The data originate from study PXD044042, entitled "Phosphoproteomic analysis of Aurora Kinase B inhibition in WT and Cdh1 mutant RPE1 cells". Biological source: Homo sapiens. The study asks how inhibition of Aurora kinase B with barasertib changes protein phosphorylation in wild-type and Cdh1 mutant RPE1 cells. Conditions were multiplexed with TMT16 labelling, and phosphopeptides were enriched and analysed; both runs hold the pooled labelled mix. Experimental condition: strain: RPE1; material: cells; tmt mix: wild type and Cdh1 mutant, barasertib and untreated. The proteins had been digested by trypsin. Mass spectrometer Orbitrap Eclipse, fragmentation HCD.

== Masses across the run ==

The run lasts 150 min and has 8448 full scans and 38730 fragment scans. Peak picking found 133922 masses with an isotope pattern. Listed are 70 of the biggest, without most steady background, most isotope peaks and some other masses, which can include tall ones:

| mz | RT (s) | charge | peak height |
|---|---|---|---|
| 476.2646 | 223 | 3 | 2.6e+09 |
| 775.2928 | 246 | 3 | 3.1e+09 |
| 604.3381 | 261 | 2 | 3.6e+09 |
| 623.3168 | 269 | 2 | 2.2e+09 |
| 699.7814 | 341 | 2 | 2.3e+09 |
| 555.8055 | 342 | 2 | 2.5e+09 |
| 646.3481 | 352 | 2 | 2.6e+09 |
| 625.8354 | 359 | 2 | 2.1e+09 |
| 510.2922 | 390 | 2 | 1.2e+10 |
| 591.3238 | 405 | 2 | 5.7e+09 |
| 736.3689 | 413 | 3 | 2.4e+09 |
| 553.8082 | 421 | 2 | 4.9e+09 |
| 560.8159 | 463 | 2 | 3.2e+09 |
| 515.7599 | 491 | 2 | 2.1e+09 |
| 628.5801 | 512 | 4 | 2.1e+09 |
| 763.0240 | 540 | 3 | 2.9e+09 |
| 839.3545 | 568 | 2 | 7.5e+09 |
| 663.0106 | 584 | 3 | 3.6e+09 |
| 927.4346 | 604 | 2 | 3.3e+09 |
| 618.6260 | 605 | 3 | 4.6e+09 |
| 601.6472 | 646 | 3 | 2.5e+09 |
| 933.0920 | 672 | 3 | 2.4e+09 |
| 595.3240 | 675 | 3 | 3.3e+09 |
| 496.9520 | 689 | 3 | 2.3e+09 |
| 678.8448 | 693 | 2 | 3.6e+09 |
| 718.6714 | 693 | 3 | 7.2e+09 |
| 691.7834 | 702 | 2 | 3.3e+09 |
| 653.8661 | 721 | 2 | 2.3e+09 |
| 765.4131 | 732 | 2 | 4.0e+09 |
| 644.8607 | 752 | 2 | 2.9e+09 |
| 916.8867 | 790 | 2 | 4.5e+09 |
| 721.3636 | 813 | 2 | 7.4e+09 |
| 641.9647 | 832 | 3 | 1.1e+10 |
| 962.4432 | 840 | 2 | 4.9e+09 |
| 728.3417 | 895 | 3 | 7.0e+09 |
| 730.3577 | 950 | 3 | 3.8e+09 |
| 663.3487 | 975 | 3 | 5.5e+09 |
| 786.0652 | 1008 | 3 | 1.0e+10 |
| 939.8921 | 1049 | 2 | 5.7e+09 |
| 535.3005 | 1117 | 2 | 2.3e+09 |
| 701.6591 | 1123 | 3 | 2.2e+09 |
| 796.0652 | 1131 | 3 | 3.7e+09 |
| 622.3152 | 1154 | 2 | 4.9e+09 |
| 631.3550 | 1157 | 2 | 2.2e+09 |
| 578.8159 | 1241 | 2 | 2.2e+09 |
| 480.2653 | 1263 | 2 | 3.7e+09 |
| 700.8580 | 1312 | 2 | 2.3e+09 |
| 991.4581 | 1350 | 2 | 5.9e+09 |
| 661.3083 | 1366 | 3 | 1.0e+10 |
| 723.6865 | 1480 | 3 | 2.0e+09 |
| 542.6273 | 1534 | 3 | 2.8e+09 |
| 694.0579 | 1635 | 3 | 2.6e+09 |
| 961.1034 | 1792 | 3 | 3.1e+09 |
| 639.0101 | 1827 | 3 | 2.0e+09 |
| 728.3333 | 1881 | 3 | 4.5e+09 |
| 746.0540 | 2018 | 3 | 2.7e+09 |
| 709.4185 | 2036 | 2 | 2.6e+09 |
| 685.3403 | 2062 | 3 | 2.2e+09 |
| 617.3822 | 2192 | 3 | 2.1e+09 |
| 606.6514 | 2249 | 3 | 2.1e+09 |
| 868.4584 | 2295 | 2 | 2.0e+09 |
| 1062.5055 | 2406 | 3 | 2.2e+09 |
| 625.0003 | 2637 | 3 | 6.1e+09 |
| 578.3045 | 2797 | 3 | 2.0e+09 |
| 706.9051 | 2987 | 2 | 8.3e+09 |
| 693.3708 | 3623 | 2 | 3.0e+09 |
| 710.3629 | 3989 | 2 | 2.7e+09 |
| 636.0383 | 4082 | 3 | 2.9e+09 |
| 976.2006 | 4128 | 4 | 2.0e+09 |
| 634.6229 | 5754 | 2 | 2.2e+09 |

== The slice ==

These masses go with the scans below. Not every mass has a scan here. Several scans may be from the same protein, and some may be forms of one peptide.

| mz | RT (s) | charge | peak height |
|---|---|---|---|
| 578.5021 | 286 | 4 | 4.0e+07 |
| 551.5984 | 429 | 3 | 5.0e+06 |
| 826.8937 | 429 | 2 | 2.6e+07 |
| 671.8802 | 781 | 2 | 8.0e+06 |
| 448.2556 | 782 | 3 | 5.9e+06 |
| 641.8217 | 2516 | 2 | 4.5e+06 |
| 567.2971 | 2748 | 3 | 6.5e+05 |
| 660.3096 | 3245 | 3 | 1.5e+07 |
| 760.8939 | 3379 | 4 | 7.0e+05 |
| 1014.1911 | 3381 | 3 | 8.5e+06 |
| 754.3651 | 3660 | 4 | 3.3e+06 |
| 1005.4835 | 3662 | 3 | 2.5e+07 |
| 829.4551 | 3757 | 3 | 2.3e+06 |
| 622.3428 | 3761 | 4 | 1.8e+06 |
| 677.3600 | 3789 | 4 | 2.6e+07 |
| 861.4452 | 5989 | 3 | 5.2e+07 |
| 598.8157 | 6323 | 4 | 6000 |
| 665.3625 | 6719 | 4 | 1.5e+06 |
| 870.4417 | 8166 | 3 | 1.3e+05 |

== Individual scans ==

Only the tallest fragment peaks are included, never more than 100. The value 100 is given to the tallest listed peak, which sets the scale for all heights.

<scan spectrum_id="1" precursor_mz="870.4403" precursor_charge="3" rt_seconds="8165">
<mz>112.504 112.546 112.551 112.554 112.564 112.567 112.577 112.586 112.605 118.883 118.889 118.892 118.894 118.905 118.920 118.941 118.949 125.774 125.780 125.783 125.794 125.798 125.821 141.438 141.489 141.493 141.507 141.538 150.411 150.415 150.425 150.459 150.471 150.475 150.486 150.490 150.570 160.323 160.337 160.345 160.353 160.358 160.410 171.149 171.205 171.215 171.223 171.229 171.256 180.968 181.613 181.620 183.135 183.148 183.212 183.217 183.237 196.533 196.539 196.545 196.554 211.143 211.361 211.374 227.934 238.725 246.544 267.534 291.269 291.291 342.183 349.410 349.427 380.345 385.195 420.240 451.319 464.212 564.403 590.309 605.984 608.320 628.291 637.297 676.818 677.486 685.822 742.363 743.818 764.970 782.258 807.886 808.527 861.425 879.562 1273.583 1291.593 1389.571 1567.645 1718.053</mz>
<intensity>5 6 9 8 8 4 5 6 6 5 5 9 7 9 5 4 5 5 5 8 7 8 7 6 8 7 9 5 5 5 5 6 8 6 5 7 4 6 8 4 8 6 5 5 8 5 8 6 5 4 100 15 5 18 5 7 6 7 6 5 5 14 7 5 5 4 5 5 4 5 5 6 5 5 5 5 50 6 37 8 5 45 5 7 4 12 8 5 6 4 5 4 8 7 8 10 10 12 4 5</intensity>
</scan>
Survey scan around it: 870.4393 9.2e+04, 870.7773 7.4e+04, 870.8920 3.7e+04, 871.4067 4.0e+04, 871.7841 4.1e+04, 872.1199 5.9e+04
Best match: [TMTpro]-DSTPS[Phospho]SLDSDPLMAMLLK[TMTpro]
Certainty: tentative
Runners-up: [TMTpro]-DSTPSS[Phospho]LDSDPLMAMLLK[TMTpro] (speculative); [TMTpro]-DSTPSSLDS[Phospho]DPLMAMLLK[TMTpro] (speculative)
Peak assignments under the best match:
ion	m/z
PLM internal	342.183
b1	420.240
y1	451.319
y2	564.403
b3-H2O	590.309
b3	608.320
y3	677.486
y4	808.527
b6-H3PO4	861.425
y5	879.562
b10-H3PO4	1291.593
b10	1389.571

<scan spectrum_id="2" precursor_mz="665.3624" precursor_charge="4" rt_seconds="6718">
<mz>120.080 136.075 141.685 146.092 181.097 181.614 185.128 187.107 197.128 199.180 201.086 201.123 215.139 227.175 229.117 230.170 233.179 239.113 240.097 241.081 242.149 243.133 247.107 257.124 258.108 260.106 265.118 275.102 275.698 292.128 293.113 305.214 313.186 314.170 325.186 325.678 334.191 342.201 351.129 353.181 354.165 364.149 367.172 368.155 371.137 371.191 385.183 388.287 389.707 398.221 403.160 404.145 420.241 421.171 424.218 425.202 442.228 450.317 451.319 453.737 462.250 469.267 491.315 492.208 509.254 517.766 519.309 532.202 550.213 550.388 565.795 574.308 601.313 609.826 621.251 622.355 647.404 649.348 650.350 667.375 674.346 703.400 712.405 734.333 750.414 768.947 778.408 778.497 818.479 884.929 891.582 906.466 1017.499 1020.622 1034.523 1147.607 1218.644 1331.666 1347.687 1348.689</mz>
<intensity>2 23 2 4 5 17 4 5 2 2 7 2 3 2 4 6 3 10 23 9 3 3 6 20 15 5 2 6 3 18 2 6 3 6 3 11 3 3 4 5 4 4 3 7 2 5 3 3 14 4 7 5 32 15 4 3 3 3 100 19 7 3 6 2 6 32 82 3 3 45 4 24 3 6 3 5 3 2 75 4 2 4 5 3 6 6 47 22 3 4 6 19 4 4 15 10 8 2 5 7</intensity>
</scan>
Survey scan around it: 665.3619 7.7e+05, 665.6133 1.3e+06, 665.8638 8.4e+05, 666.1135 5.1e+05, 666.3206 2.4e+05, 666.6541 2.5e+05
Best match: [TMTpro]-DVMQQQLAEYQELLDVK[TMTpro]
Certainty: firm
Peak assignments:
ion	m/z
Y immonium	136.075
LA internal	185.128
LL-CO internal	199.180
AE internal	201.086
LD-CO internal	201.123
EL-CO internal	215.139
LL internal	227.175
LD internal	229.117
QE-H2O internal	240.097
QL internal	242.149
EL internal	243.133
QQ internal	257.124
QE internal	258.108
MQ internal	260.106
EY-CO internal	265.118
EY-H2O internal	275.102
y2^2+	275.698
YQ internal	292.128
EY internal	293.113
intact tag	305.214
QLA internal	313.186
LAE internal	314.170
LLD internal	342.201
QEL-H2O internal	353.181
AEY internal	364.149
QEL internal	371.191
QQQ internal	385.183
EYQ-H2O internal	403.160
b1	420.241
EYQ internal	421.171
QLAE internal	442.228
y1	451.319
a2	491.315
AEYQ internal	492.208
b2	519.309
EYQE internal	550.213
y2	550.388
a3	622.355
y3-H2O	647.404
b3	650.350
a4	750.414
b4	778.408
y4	778.497
y5	891.582
b5	906.466
b6-NH3	1017.499
y6	1020.622
b6	1034.523
b7	1147.607
b8	1218.644
b9	1347.687
b9 M+1	1348.689

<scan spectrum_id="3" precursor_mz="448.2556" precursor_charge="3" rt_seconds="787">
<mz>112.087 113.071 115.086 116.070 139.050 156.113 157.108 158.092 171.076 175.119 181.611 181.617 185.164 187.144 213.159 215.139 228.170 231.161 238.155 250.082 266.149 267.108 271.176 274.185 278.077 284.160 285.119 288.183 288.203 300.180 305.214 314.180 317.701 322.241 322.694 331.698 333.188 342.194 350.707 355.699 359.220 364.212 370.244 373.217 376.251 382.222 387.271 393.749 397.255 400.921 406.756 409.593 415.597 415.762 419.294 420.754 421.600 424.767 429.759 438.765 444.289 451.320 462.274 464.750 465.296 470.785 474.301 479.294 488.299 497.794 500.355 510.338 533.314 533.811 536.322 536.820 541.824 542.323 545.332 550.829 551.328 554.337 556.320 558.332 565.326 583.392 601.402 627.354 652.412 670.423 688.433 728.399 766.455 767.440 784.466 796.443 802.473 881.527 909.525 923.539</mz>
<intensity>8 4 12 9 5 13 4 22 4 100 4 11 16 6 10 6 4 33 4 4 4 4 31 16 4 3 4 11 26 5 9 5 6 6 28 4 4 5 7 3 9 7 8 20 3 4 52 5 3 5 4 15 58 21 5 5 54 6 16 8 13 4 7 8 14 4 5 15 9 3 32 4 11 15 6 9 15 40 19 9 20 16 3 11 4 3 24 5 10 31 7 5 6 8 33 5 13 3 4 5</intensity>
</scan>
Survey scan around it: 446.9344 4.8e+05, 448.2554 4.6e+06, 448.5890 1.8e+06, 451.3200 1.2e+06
Best match: [TMTpro]-RNS[Phospho]TIVLR
Certainty: good
Peak assignments:
ion	m/z
R-NH3 immonium	112.087
y1-H2O	157.108
y1-NH3	158.092
y1	175.119
IV-CO internal	185.164
TI-CO internal	187.144
IV internal	213.159
TI internal	215.139
b1^2+	231.161
y2-NH3	271.176
b2^2+	288.183
y2	288.203
intact tag	305.214
b3-H3PO4^2+	322.694
y3-NH3	370.244
b4-H3PO4^2+	373.217
y3	387.271
precursor-H3PO4^3+	415.597
b5-H3PO4^2+	429.759
b6-H3PO4^2+	479.294
y4	500.355
b2-NH3	558.332
y5-H2O	583.392
y5	601.402
y6-H3PO4	670.423
y7-H3PO4	784.466

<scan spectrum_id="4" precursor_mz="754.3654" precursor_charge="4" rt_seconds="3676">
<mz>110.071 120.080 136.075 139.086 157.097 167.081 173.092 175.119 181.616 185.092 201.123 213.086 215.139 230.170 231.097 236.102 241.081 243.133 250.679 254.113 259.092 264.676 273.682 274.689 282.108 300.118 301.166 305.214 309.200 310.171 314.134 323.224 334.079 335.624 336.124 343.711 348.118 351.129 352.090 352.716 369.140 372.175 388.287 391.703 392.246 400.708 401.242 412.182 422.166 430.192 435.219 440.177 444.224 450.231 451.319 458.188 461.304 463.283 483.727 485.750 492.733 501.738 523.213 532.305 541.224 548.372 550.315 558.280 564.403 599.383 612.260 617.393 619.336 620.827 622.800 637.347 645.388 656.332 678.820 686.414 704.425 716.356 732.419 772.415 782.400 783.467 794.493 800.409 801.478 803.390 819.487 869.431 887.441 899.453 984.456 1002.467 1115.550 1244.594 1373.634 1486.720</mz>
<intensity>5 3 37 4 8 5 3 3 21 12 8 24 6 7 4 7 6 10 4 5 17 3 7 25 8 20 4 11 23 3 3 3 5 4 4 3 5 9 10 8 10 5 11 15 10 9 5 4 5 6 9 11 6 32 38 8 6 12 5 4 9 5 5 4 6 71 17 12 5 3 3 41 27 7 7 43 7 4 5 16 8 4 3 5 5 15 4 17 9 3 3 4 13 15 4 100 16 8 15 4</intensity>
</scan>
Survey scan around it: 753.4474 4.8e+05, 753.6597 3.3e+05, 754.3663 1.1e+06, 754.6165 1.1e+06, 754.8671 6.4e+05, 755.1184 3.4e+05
Best match: [TMTpro]-SASSYSDIEEIATPDSSAPSS[Phospho]PK[TMTpro]
Certainty: firm
Peak assignments:
ion	m/z
Y immonium	136.075
PS-CO internal	157.097
PS-H2O internal	167.081
AT internal	173.092
PS internal	185.092
PD internal	213.086
IE-CO internal	215.139
EE-CO internal	231.097
EE-H2O internal	241.081
IE internal	243.133
EE internal	259.092
y2^2+	274.689
PDS-H2O internal	282.108
PDS internal	300.118
intact tag	305.214
y3-H3PO4^2+	309.200
TPD internal	314.134
PSS[Phospho]-H2O internal	334.079
PSS[Phospho] internal	352.090
y4-H3PO4^2+	352.716
IEE internal	372.175
b1	392.246
y5-H3PO4^2+	401.242
y5^2+	450.231
y1	451.319
PDSSA internal	458.188
b2	463.283
y6^2+	485.750
b3-H2O	532.305
y2	548.372
b3	550.315
y3-H3PO4	617.393
b4-H2O	619.336
b4	637.347
y10^2+	678.820
y4-H3PO4	704.425
y13-H3PO4^2+	772.415
b5-H2O	782.400
b5	800.409
y5-H3PO4	801.478
b6-H2O	869.431
b6	887.441
y5	899.453
b7-H2O	984.456
b7	1002.467
b8	1115.550
b9	1244.594
b10	1373.634
b11	1486.720

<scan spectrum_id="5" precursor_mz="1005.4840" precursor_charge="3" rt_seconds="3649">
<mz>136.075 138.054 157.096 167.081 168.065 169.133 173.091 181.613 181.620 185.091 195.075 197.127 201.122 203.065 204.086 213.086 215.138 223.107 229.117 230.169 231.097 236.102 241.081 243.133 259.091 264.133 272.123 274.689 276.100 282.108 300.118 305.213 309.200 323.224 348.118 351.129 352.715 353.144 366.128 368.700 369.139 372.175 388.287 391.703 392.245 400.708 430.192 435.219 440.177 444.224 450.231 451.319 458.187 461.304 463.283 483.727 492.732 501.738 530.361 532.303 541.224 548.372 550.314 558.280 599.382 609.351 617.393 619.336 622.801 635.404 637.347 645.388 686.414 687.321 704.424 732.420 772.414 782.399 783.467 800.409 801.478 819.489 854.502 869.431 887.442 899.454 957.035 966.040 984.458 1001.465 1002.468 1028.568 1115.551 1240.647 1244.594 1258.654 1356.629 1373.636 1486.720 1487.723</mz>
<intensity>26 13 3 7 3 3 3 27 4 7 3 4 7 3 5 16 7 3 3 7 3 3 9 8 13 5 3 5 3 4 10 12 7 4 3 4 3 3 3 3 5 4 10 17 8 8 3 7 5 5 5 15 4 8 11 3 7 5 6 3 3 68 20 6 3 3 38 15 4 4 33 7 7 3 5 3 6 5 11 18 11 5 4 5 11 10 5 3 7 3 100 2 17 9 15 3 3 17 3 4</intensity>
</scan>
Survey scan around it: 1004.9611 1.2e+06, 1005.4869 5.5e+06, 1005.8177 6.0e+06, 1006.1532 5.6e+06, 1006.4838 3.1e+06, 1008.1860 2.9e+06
Same neutral mass as scan 4, at another charge and at about the same time. The peaks in common include scan 4's b9, b10, b11, y1, y2, y2^2+, y5 and y5^2+.
Best match: [TMTpro]-SASSYSDIEEIATPDSSAPSS[Phospho]PK[TMTpro]
Certainty: good
Peak assignments:
ion	m/z
Y immonium	136.075
PS-CO internal	157.096
PS-H2O internal	167.081
AT internal	173.091
PS internal	185.091
DI-CO internal	201.122
SD internal	203.065
PD internal	213.086
IE-CO internal	215.138
DI internal	229.117
EE-CO internal	231.097
EE-H2O internal	241.081
IE internal	243.133
EE internal	259.091
y2^2+	274.689
PDS-H2O internal	282.108
PDS internal	300.118
intact tag	305.213
y3-H3PO4^2+	309.200
YSD-H2O internal	348.118
y4-H3PO4^2+	352.715
YSD internal	366.128
IEE internal	372.175
b1	392.245
y5^2+	450.231
y1	451.319
PDSSA internal	458.187
b2	463.283
y2-H2O	530.361
b3-H2O	532.303
y2	548.372
b3	550.314
a4	609.351
y3-H3PO4	617.393
b4-H2O	619.336
b4	637.347
y4-H3PO4	704.424
y13-H3PO4^2+	772.414
b5-H2O	782.399
b5	800.409
y5-H3PO4	801.478
b6-H2O	869.431
b6	887.442
y5	899.454
b7-H2O	984.458
b7	1002.468
b8	1115.551
b9	1244.594
y10-H3PO4	1258.654
y10	1356.629
b10	1373.636
b11	1486.720
b11 M+1	1487.723

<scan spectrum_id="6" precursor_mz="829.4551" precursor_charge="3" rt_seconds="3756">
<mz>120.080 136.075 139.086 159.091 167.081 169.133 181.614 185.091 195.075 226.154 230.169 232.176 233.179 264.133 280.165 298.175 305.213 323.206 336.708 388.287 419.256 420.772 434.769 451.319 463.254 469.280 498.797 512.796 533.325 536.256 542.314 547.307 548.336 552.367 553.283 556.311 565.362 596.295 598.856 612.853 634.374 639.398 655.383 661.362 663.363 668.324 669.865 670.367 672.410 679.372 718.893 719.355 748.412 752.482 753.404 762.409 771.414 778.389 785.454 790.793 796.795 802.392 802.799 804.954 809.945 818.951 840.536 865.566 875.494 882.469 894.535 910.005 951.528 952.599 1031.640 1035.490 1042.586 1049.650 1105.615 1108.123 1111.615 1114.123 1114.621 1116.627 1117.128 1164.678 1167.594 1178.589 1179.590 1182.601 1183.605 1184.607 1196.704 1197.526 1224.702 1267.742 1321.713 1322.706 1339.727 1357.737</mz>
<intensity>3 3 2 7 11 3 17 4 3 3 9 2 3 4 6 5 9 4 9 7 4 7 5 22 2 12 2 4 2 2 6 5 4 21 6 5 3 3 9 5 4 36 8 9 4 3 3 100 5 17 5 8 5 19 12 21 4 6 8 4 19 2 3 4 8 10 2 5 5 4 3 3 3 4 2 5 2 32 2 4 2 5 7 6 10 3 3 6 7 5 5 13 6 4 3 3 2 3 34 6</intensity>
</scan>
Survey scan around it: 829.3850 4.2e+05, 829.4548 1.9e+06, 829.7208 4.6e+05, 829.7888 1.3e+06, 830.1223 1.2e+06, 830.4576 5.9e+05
Best match: [TMTpro]-GGPRPVS[Phospho]SSIDPSLLSTK[TMTpro]
Certainty: good
Peak assignments:
ion	m/z
PS-H2O internal	167.081
PS internal	185.091
PSL-H2O internal	280.165
PSL internal	298.175
intact tag	305.213
b4^2+	336.708
b2	419.256
b6^2+	434.769
y1	451.319
b7-H3PO4^2+	469.280
b8-H3PO4^2+	512.796
y2	552.367
b9-H3PO4^2+	556.311
b9-H2O^2+	596.295
b10-H3PO4^2+	612.853
y3	639.398
b4-NH3	655.383
b11-H3PO4^2+	670.367
b4	672.410
b12-H3PO4^2+	718.893
b11^2+	719.355
y4	752.482
b13-H3PO4^2+	762.409
precursor-H3PO4^3+	796.795
b13-H2O^2+	802.392
b14-H3PO4^2+	818.951
y5	865.566
b15-H3PO4^2+	875.494
y6	952.599
y7-H2O	1031.640
y7	1049.650
b9-H3PO4	1111.615
y8	1164.678
b10-H3PO4	1224.702
b11-H3PO4	1339.727

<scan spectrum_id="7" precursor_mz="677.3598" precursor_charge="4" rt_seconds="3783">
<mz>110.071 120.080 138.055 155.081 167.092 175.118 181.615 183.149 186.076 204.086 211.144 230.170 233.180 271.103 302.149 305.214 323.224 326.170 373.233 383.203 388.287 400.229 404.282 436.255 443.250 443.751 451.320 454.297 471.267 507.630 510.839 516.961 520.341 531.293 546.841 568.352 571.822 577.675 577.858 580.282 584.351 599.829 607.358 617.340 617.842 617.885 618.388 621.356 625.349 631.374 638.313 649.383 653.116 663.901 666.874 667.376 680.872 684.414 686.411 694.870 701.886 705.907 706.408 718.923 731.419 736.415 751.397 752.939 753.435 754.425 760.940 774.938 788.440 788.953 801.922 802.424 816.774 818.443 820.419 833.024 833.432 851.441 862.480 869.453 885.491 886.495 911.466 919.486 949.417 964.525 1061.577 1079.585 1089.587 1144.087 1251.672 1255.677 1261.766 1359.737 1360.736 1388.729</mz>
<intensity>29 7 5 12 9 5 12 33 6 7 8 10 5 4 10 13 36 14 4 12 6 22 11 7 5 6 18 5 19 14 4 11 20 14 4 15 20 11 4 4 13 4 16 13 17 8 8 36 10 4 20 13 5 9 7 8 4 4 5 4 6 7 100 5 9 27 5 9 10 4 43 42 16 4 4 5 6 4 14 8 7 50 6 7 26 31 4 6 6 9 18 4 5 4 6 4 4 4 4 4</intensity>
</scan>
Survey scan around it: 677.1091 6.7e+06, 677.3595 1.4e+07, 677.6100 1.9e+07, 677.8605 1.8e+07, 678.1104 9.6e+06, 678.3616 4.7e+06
Best match: [TMTpro]-K[TMTpro]TS[Phospho]LDVSNSAEPGFLAPGAR isolated at M+1
Certainty: fair
Runners-up: [TMTpro]-K[TMTpro]T[Phospho]SLDVSNSAEPGFLAPGAR isolated at M+1 (speculative)
Peak assignments under the best match:
ion	m/z
F immonium	120.080
y1	175.118
intact tag	305.214
y4-NH3	383.203
y4	400.229
y9^2+	443.250
y9^2+ M+1	443.751
b3-H3PO4^2+	454.297
y5	471.267
b4-H3PO4^2+	510.839
b5-H3PO4^2+	568.352
y6	584.351
b5^2+	617.340
b5^2+ M+1	617.842
b6-H3PO4^2+	617.885
b6-H3PO4^2+ M+1	618.388
b6^2+	666.874
b6^2+ M+1	667.376
y7	731.419
y8	788.440
b9-H2O^2+	801.922
b9-H2O^2+ M+1	802.424
y9	885.491
y9 M+1	886.495

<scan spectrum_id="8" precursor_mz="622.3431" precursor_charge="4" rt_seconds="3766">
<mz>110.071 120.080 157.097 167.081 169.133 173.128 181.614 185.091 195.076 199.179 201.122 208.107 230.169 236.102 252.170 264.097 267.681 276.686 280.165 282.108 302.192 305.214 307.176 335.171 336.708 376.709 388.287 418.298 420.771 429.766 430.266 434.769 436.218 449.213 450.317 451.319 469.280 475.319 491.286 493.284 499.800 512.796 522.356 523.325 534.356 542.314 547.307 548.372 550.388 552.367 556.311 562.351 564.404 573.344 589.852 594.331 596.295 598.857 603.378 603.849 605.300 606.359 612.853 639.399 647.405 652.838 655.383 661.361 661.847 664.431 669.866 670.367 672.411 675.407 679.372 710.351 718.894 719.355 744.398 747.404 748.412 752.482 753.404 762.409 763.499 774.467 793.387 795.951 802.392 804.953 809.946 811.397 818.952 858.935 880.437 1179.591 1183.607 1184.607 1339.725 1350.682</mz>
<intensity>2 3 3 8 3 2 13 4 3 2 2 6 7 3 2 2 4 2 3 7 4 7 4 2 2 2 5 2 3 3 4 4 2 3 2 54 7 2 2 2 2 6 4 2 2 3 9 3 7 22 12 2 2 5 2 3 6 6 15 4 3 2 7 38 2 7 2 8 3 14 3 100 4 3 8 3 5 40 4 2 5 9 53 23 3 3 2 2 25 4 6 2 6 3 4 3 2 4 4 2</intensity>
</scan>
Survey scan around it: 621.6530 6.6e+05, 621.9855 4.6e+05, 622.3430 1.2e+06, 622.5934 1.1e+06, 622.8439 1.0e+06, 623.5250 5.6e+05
The same neutral mass as scan 6, at another charge and at about the same time. The peaks in common include scan 6's b4, b4^2+, b6^2+, b11^2+, y1, y2, y3 and y4.
Best match: [TMTpro]-GGPRPVS[Phospho]SSIDPSLLSTK[TMTpro]
Certainty: good
Peak assignments:
ion	m/z
PS-CO internal	157.097
PS-H2O internal	167.081
SI-CO internal	173.128
PS internal	185.091
SI internal	201.122
y2-H2O^2+	267.681
y2^2+	276.686
intact tag	305.214
b4^2+	336.708
b6^2+	434.769
y1	451.319
b7-H3PO4^2+	469.280
b8-H3PO4^2+	512.796
y2-H2O	534.356
y2	552.367
b9-H3PO4^2+	556.311
b9-H2O^2+	596.295
b9^2+	605.300
b10-H3PO4^2+	612.853
y3	639.399
b10-H2O^2+	652.838
b4-NH3	655.383
b10^2+	661.847
b11-H3PO4^2+	670.367
b4	672.411
b11-H2O^2+	710.351
b12-H3PO4^2+	718.894
b11^2+	719.355
y4	752.482
b13-H3PO4^2+	762.409
b13-H2O^2+	802.392
b13^2+	811.397
b14-H3PO4^2+	818.952
b14-H2O^2+	858.935
b11-H3PO4	1339.725

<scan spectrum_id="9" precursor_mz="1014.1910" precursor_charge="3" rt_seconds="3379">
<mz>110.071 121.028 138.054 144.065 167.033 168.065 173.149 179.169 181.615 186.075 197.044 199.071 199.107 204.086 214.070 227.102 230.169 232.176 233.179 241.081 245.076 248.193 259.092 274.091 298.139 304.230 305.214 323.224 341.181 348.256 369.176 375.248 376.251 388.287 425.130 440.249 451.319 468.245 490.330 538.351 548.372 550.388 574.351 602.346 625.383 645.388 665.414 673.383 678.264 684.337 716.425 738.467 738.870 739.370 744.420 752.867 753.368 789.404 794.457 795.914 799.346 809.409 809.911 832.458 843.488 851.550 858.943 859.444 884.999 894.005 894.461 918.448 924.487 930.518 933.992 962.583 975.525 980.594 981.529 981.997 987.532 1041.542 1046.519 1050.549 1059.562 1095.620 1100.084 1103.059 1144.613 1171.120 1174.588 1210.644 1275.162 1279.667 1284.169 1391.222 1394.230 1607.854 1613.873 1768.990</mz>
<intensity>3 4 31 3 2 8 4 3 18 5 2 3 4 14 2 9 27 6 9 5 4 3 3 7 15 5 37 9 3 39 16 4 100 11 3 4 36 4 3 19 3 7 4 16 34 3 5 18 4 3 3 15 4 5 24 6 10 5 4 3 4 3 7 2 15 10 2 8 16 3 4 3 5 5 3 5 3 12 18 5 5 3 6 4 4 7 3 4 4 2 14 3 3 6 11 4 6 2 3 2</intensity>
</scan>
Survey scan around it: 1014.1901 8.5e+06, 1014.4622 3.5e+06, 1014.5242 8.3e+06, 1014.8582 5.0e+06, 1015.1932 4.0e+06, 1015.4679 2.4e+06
Best match: [TMTpro]-APEAAVSEDGK[TMTpro]S[Phospho]DDELLSSK[TMTpro]
Certainty: firm
Peak assignments:
ion	m/z
PE-CO internal	199.107
PE internal	227.102
ED internal	245.076
PEA internal	298.139
intact tag	305.214
a1	348.256
PEAA internal	369.176
b1	376.251
y1	451.319
PEAAV internal	468.245
GK[TMTpro] internal	490.330
y2	538.351
a3	574.351
b3	602.346
y3	625.383
a4	645.388
b4	673.383
a5	716.425
y4	738.467
b5	744.420
b11^2+	832.458
b6	843.488
y5	851.550
y11-H3PO4^2+	884.999
b13-H3PO4^2+	924.487
b7	930.518
y11^2+	933.992
y6-H2O	962.583
y6	980.594
precursor-H3PO4^3+	981.529
b14-H3PO4^2+	981.997
b8-H2O	1041.542
b15-H3PO4^2+	1046.519
y14-H3PO4^2+	1050.549
b8	1059.562
y7	1095.620
y15-H3PO4^2+	1100.084
b16-H3PO4^2+	1103.059
y17-H3PO4^2+	1171.120
b9	1174.588
y8	1210.644
y9-H3PO4	1279.667
y19-H3PO4^2+	1284.169
y11-H3PO4	1768.990

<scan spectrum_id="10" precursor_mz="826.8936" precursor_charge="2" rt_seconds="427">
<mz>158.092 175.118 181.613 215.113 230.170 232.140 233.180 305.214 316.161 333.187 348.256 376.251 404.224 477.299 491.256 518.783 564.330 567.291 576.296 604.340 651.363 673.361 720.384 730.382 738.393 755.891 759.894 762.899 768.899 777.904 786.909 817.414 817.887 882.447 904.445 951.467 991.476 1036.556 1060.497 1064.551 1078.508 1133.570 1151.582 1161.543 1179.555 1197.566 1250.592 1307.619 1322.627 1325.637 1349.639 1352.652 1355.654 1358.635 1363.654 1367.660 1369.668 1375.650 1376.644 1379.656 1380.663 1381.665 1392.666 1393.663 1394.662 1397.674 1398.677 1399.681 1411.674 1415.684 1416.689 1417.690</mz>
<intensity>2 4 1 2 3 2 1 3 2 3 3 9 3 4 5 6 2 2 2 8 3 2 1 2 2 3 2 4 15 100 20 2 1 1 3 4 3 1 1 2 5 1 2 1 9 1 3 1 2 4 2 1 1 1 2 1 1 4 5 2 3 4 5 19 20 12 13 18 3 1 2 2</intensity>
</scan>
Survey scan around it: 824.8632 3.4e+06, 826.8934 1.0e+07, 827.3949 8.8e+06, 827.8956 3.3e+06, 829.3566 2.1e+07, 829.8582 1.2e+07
Best match: [TMTpro]-ATSSSSGS[Phospho]LSATGR
Certainty: firm
Peak assignments:
ion	m/z
y1-NH3	158.092
y1	175.118
y2-NH3	215.113
y2	232.140
intact tag	305.214
y3-NH3	316.161
y3	333.187
a1	348.256
b1	376.251
y4	404.224
b2	477.299
y5	491.256
b3	564.330
y6	604.340
b4	651.363
y7-H3PO4	673.361
b5-H2O	720.384
y8-H3PO4	730.382
b5	738.393
precursor-H3PO4^2+	777.904
y9-H3PO4	817.414
precursor-H2O^2+	817.887
b7	882.447
y10-H3PO4	904.445
b8-H3PO4	951.467
y11-H3PO4	991.476
b9-H3PO4	1064.551
y12-H3PO4	1078.508
b10-H3PO4	1151.582
y13-H3PO4	1179.555

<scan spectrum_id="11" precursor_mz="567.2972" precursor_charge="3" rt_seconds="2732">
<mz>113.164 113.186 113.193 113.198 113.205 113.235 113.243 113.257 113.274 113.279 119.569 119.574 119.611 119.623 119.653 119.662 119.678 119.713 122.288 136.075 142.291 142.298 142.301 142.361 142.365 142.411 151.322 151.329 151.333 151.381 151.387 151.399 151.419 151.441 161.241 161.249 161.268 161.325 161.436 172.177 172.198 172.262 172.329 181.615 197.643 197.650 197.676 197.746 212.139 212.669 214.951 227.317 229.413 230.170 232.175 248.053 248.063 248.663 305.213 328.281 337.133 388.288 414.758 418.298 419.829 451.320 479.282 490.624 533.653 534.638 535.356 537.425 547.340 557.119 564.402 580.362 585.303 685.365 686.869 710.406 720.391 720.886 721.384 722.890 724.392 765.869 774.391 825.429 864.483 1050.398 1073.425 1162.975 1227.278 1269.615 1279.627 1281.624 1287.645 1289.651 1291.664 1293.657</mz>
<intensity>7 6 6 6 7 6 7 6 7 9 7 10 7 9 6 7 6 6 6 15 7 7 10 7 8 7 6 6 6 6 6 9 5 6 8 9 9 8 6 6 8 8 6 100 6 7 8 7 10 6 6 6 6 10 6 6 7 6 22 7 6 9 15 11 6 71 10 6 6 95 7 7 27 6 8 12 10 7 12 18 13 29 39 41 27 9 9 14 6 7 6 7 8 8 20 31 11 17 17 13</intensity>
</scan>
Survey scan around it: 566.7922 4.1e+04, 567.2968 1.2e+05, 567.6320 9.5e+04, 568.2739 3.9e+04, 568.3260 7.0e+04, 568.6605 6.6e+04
Best match: [TMTpro]-LEYDSGS[Phospho]LK[TMTpro]
Certainty: tentative
Runners-up: [TMTpro]-LEYDS[Phospho]GSLK[TMTpro] (tentative)
Peak assignments under the best match:
ion	m/z
Y immonium	136.075
intact tag	305.213
b1	418.298
y1	451.320
precursor-H3PO4^3+	534.638
b2	547.340
y2	564.402
b3	710.406
b4	825.429

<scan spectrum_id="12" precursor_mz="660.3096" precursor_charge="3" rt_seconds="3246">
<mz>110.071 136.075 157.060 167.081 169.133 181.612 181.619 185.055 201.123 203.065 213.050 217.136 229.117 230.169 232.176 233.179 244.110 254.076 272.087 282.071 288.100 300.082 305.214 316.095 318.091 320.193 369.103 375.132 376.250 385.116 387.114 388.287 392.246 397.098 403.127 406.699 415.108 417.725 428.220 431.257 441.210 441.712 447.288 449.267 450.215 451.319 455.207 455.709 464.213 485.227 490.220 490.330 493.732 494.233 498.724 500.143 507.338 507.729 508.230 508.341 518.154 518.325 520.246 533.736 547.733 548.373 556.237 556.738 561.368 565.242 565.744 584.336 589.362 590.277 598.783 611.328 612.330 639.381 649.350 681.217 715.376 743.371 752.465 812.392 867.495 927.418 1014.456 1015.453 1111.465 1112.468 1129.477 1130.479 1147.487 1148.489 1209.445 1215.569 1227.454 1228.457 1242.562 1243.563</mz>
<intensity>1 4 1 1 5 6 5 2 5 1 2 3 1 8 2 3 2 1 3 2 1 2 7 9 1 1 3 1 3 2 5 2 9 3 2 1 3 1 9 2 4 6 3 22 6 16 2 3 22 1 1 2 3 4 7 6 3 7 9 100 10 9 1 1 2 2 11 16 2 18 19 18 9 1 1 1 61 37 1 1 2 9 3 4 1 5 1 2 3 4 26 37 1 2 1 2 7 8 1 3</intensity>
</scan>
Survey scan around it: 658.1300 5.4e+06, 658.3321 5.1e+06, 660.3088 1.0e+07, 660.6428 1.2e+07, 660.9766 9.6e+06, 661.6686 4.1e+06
Best match: [TMTpro]-SGYMS[Phospho]DSDLMGK[TMTpro]
Certainty: firm
Peak assignments:
ion	m/z
Y immonium	136.075
DS-H2O internal	185.055
DL-CO internal	201.123
DS internal	203.065
DL internal	229.117
DSD-H2O internal	300.082
intact tag	305.214
DSD internal	318.091
y3^2+	320.193
b1	392.246
b2-H2O	431.257
b2	449.267
y1	451.319
y2-H2O	490.330
y2	508.341
a3	584.336
b3	612.330
y3	639.381
a4	715.376
b4	743.371
y4	752.465
b5-H3PO4	812.392
y5	867.495
b6-H3PO4	927.418
b7-H3PO4	1014.456
b8-H3PO4	1129.477
b8-H2O	1209.445
b8	1227.454
b8 M+1	1228.457
b9-H3PO4	1242.562

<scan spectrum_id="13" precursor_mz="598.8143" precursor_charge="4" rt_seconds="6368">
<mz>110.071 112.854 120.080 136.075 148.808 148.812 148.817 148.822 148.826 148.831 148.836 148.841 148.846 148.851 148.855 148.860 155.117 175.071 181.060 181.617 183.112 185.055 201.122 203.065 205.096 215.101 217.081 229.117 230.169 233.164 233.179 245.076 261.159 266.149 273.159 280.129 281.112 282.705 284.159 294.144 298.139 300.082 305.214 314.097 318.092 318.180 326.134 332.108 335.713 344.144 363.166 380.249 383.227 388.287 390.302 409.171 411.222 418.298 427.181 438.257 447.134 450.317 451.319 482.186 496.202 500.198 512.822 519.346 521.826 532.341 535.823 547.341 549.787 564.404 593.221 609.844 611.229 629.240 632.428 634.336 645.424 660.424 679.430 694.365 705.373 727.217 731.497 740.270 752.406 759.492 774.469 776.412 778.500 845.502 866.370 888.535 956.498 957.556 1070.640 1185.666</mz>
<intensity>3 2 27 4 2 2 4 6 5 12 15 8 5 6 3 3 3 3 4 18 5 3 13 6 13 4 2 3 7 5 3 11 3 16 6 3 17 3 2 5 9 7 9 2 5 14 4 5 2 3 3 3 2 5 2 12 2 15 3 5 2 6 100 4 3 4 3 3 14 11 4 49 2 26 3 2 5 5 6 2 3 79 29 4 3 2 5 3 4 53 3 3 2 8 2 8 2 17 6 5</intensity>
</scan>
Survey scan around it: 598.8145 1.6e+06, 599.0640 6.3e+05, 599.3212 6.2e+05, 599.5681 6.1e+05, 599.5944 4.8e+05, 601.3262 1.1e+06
Best match: [TMTpro]-LELVES[Phospho]LDSDEVDLK[TMTpro]
Certainty: firm
Peak assignments:
ion	m/z
DS-CO internal	175.071
DS-H2O internal	185.055
VE-CO internal	201.122
DS internal	203.065
VD internal	215.101
DE-CO internal	217.081
VE internal	229.117
DE internal	245.076
y2^2+	282.705
DSD-H2O internal	300.082
intact tag	305.214
SDE-H2O internal	314.097
DSD internal	318.092
DEV-H2O internal	326.134
SDE internal	332.108
DEV internal	344.144
a1	390.302
b1	418.298
DSDE internal	447.134
y1	451.319
a2	519.346
b2	547.341
y2	564.404
a3	632.428
b3	660.424
y3	679.430
a4	731.497
b4	759.492
y4	778.500
b5	888.535
b6-H3PO4	957.556
b7-H3PO4	1070.640
b8-H3PO4	1185.666

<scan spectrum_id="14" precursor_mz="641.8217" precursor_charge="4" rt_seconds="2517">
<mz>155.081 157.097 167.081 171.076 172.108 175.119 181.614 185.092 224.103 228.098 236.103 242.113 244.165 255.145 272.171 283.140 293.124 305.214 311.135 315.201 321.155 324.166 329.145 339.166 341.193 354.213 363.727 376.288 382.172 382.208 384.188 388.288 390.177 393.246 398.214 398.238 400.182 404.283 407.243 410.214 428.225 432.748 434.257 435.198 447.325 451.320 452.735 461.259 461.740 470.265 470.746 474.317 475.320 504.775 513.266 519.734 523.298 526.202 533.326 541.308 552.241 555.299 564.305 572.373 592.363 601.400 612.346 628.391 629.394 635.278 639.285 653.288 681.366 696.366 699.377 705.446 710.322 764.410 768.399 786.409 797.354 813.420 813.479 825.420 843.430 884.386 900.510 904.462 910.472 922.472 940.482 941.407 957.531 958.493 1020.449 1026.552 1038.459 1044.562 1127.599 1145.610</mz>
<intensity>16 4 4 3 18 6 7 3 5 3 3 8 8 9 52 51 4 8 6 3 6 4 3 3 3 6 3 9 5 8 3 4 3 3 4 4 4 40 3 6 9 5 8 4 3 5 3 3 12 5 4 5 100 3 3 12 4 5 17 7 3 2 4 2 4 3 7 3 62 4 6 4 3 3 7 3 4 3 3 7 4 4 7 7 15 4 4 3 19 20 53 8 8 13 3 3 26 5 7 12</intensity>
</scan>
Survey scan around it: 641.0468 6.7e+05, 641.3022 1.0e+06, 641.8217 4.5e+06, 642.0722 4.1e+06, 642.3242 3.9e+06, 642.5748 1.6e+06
Best match: [TMTpro]-VAPGPSSGSTPGQVPGSSALSS[Phospho]PR
Certainty: good
Peak assignments:
ion	m/z
PG internal	155.081
PS-CO internal	157.097
PS-H2O internal	167.081
y1	175.119
PS internal	185.092
GPS-H2O internal	224.103
GPS internal	242.113
y2-NH3	255.145
y2	272.171
PGQ internal	283.140
intact tag	305.214
GPSS internal	329.145
PGPS internal	339.166
y3-H3PO4	341.193
a1	376.288
PGQV internal	382.208
TPGQ internal	384.188
y7-H2O^2+	390.177
PGSSA internal	400.182
b1	404.283
y4-H3PO4	428.225
a2	447.325
y10-H3PO4^2+	470.746
b2	475.320
PGSSAL internal	513.266
y10^2+	519.734
y4	526.202
y5-H3PO4	541.308
b3	572.373
a4	601.400
y6-H3PO4	612.346
b4	629.394
y5	639.285
y13-NH3^2+	653.288
y7-H3PO4	699.377
y6	710.322
y8-H3PO4	786.409
y7	797.354
b6	813.479
y9-H3PO4	843.430
y8	884.386
b7	900.510
y10-H3PO4	940.482
y9	941.407
b8	957.531
y10-H2O	1020.449
b9-H2O	1026.552
y10	1038.459
b9	1044.562
b10-H2O	1127.599
b10	1145.610

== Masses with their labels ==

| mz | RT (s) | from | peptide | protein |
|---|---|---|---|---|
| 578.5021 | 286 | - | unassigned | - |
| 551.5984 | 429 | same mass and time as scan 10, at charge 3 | [TMTpro]-ATSSSSGS[Phospho]LSATGR | LMNB2 |
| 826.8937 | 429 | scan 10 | [TMTpro]-ATSSSSGS[Phospho]LSATGR | LMNB2 |
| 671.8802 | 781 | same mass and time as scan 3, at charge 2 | [TMTpro]-RNS[Phospho]TIVLR | NAV1 |
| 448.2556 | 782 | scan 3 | [TMTpro]-RNS[Phospho]TIVLR | NAV1 |
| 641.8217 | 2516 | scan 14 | [TMTpro]-VAPGPSSGSTPGQVPGSSALSS[Phospho]PR | NAV1 |
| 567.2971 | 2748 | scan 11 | [TMTpro]-LEYDSGS[Phospho]LK[TMTpro] (site uncertain) | NAV1 |
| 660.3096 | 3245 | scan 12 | [TMTpro]-SGYMS[Phospho]DSDLMGK[TMTpro] | NAV1 |
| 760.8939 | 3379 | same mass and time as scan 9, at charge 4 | [TMTpro]-APEAAVSEDGK[TMTpro]S[Phospho]DDELLSSK[TMTpro] | NAV1 |
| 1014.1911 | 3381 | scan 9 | [TMTpro]-APEAAVSEDGK[TMTpro]S[Phospho]DDELLSSK[TMTpro] | NAV1 |
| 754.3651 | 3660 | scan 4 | [TMTpro]-SASSYSDIEEIATPDSSAPSS[Phospho]PK[TMTpro] | NAV1 |
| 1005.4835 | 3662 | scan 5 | [TMTpro]-SASSYSDIEEIATPDSSAPSS[Phospho]PK[TMTpro] | NAV1 |
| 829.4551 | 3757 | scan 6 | [TMTpro]-GGPRPVS[Phospho]SSIDPSLLSTK[TMTpro] | NAV1 |
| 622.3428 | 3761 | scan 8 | [TMTpro]-GGPRPVS[Phospho]SSIDPSLLSTK[TMTpro] | NAV1 |
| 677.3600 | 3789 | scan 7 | [TMTpro]-K[TMTpro]TS[Phospho]LDVSNSAEPGFLAPGAR isolated at M+1 (site uncertain) | NAV1 |
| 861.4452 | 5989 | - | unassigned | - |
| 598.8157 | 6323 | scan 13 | [TMTpro]-LELVES[Phospho]LDSDEVDLK[TMTpro] | NAV1 |
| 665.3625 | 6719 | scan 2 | [TMTpro]-DVMQQQLAEYQELLDVK[TMTpro] | LMNB2 |
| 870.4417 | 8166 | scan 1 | [TMTpro]-DSTPS[Phospho]SLDSDPLMAMLLK[TMTpro] (site uncertain) | NAV1 |

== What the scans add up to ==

- Scans 1, 3, 4, 5, 6, 7, 8, 9, 11, 12, 13 and 14: 10 peptides of Neuron navigator 1 (NAV1, Q8NEY1). These scans cover residues 188-207, 372-398, 450-457, 484-492, 646-665, 689-706, 1233-1255, 1361-1384 and 1835-1852 of its 1877 residues.
- Scans 2 and 10: 2 peptides of Lamin-B2 (LMNB2, Q03252). These scans cover residues 365-381 and 417-430 of its 620 residues.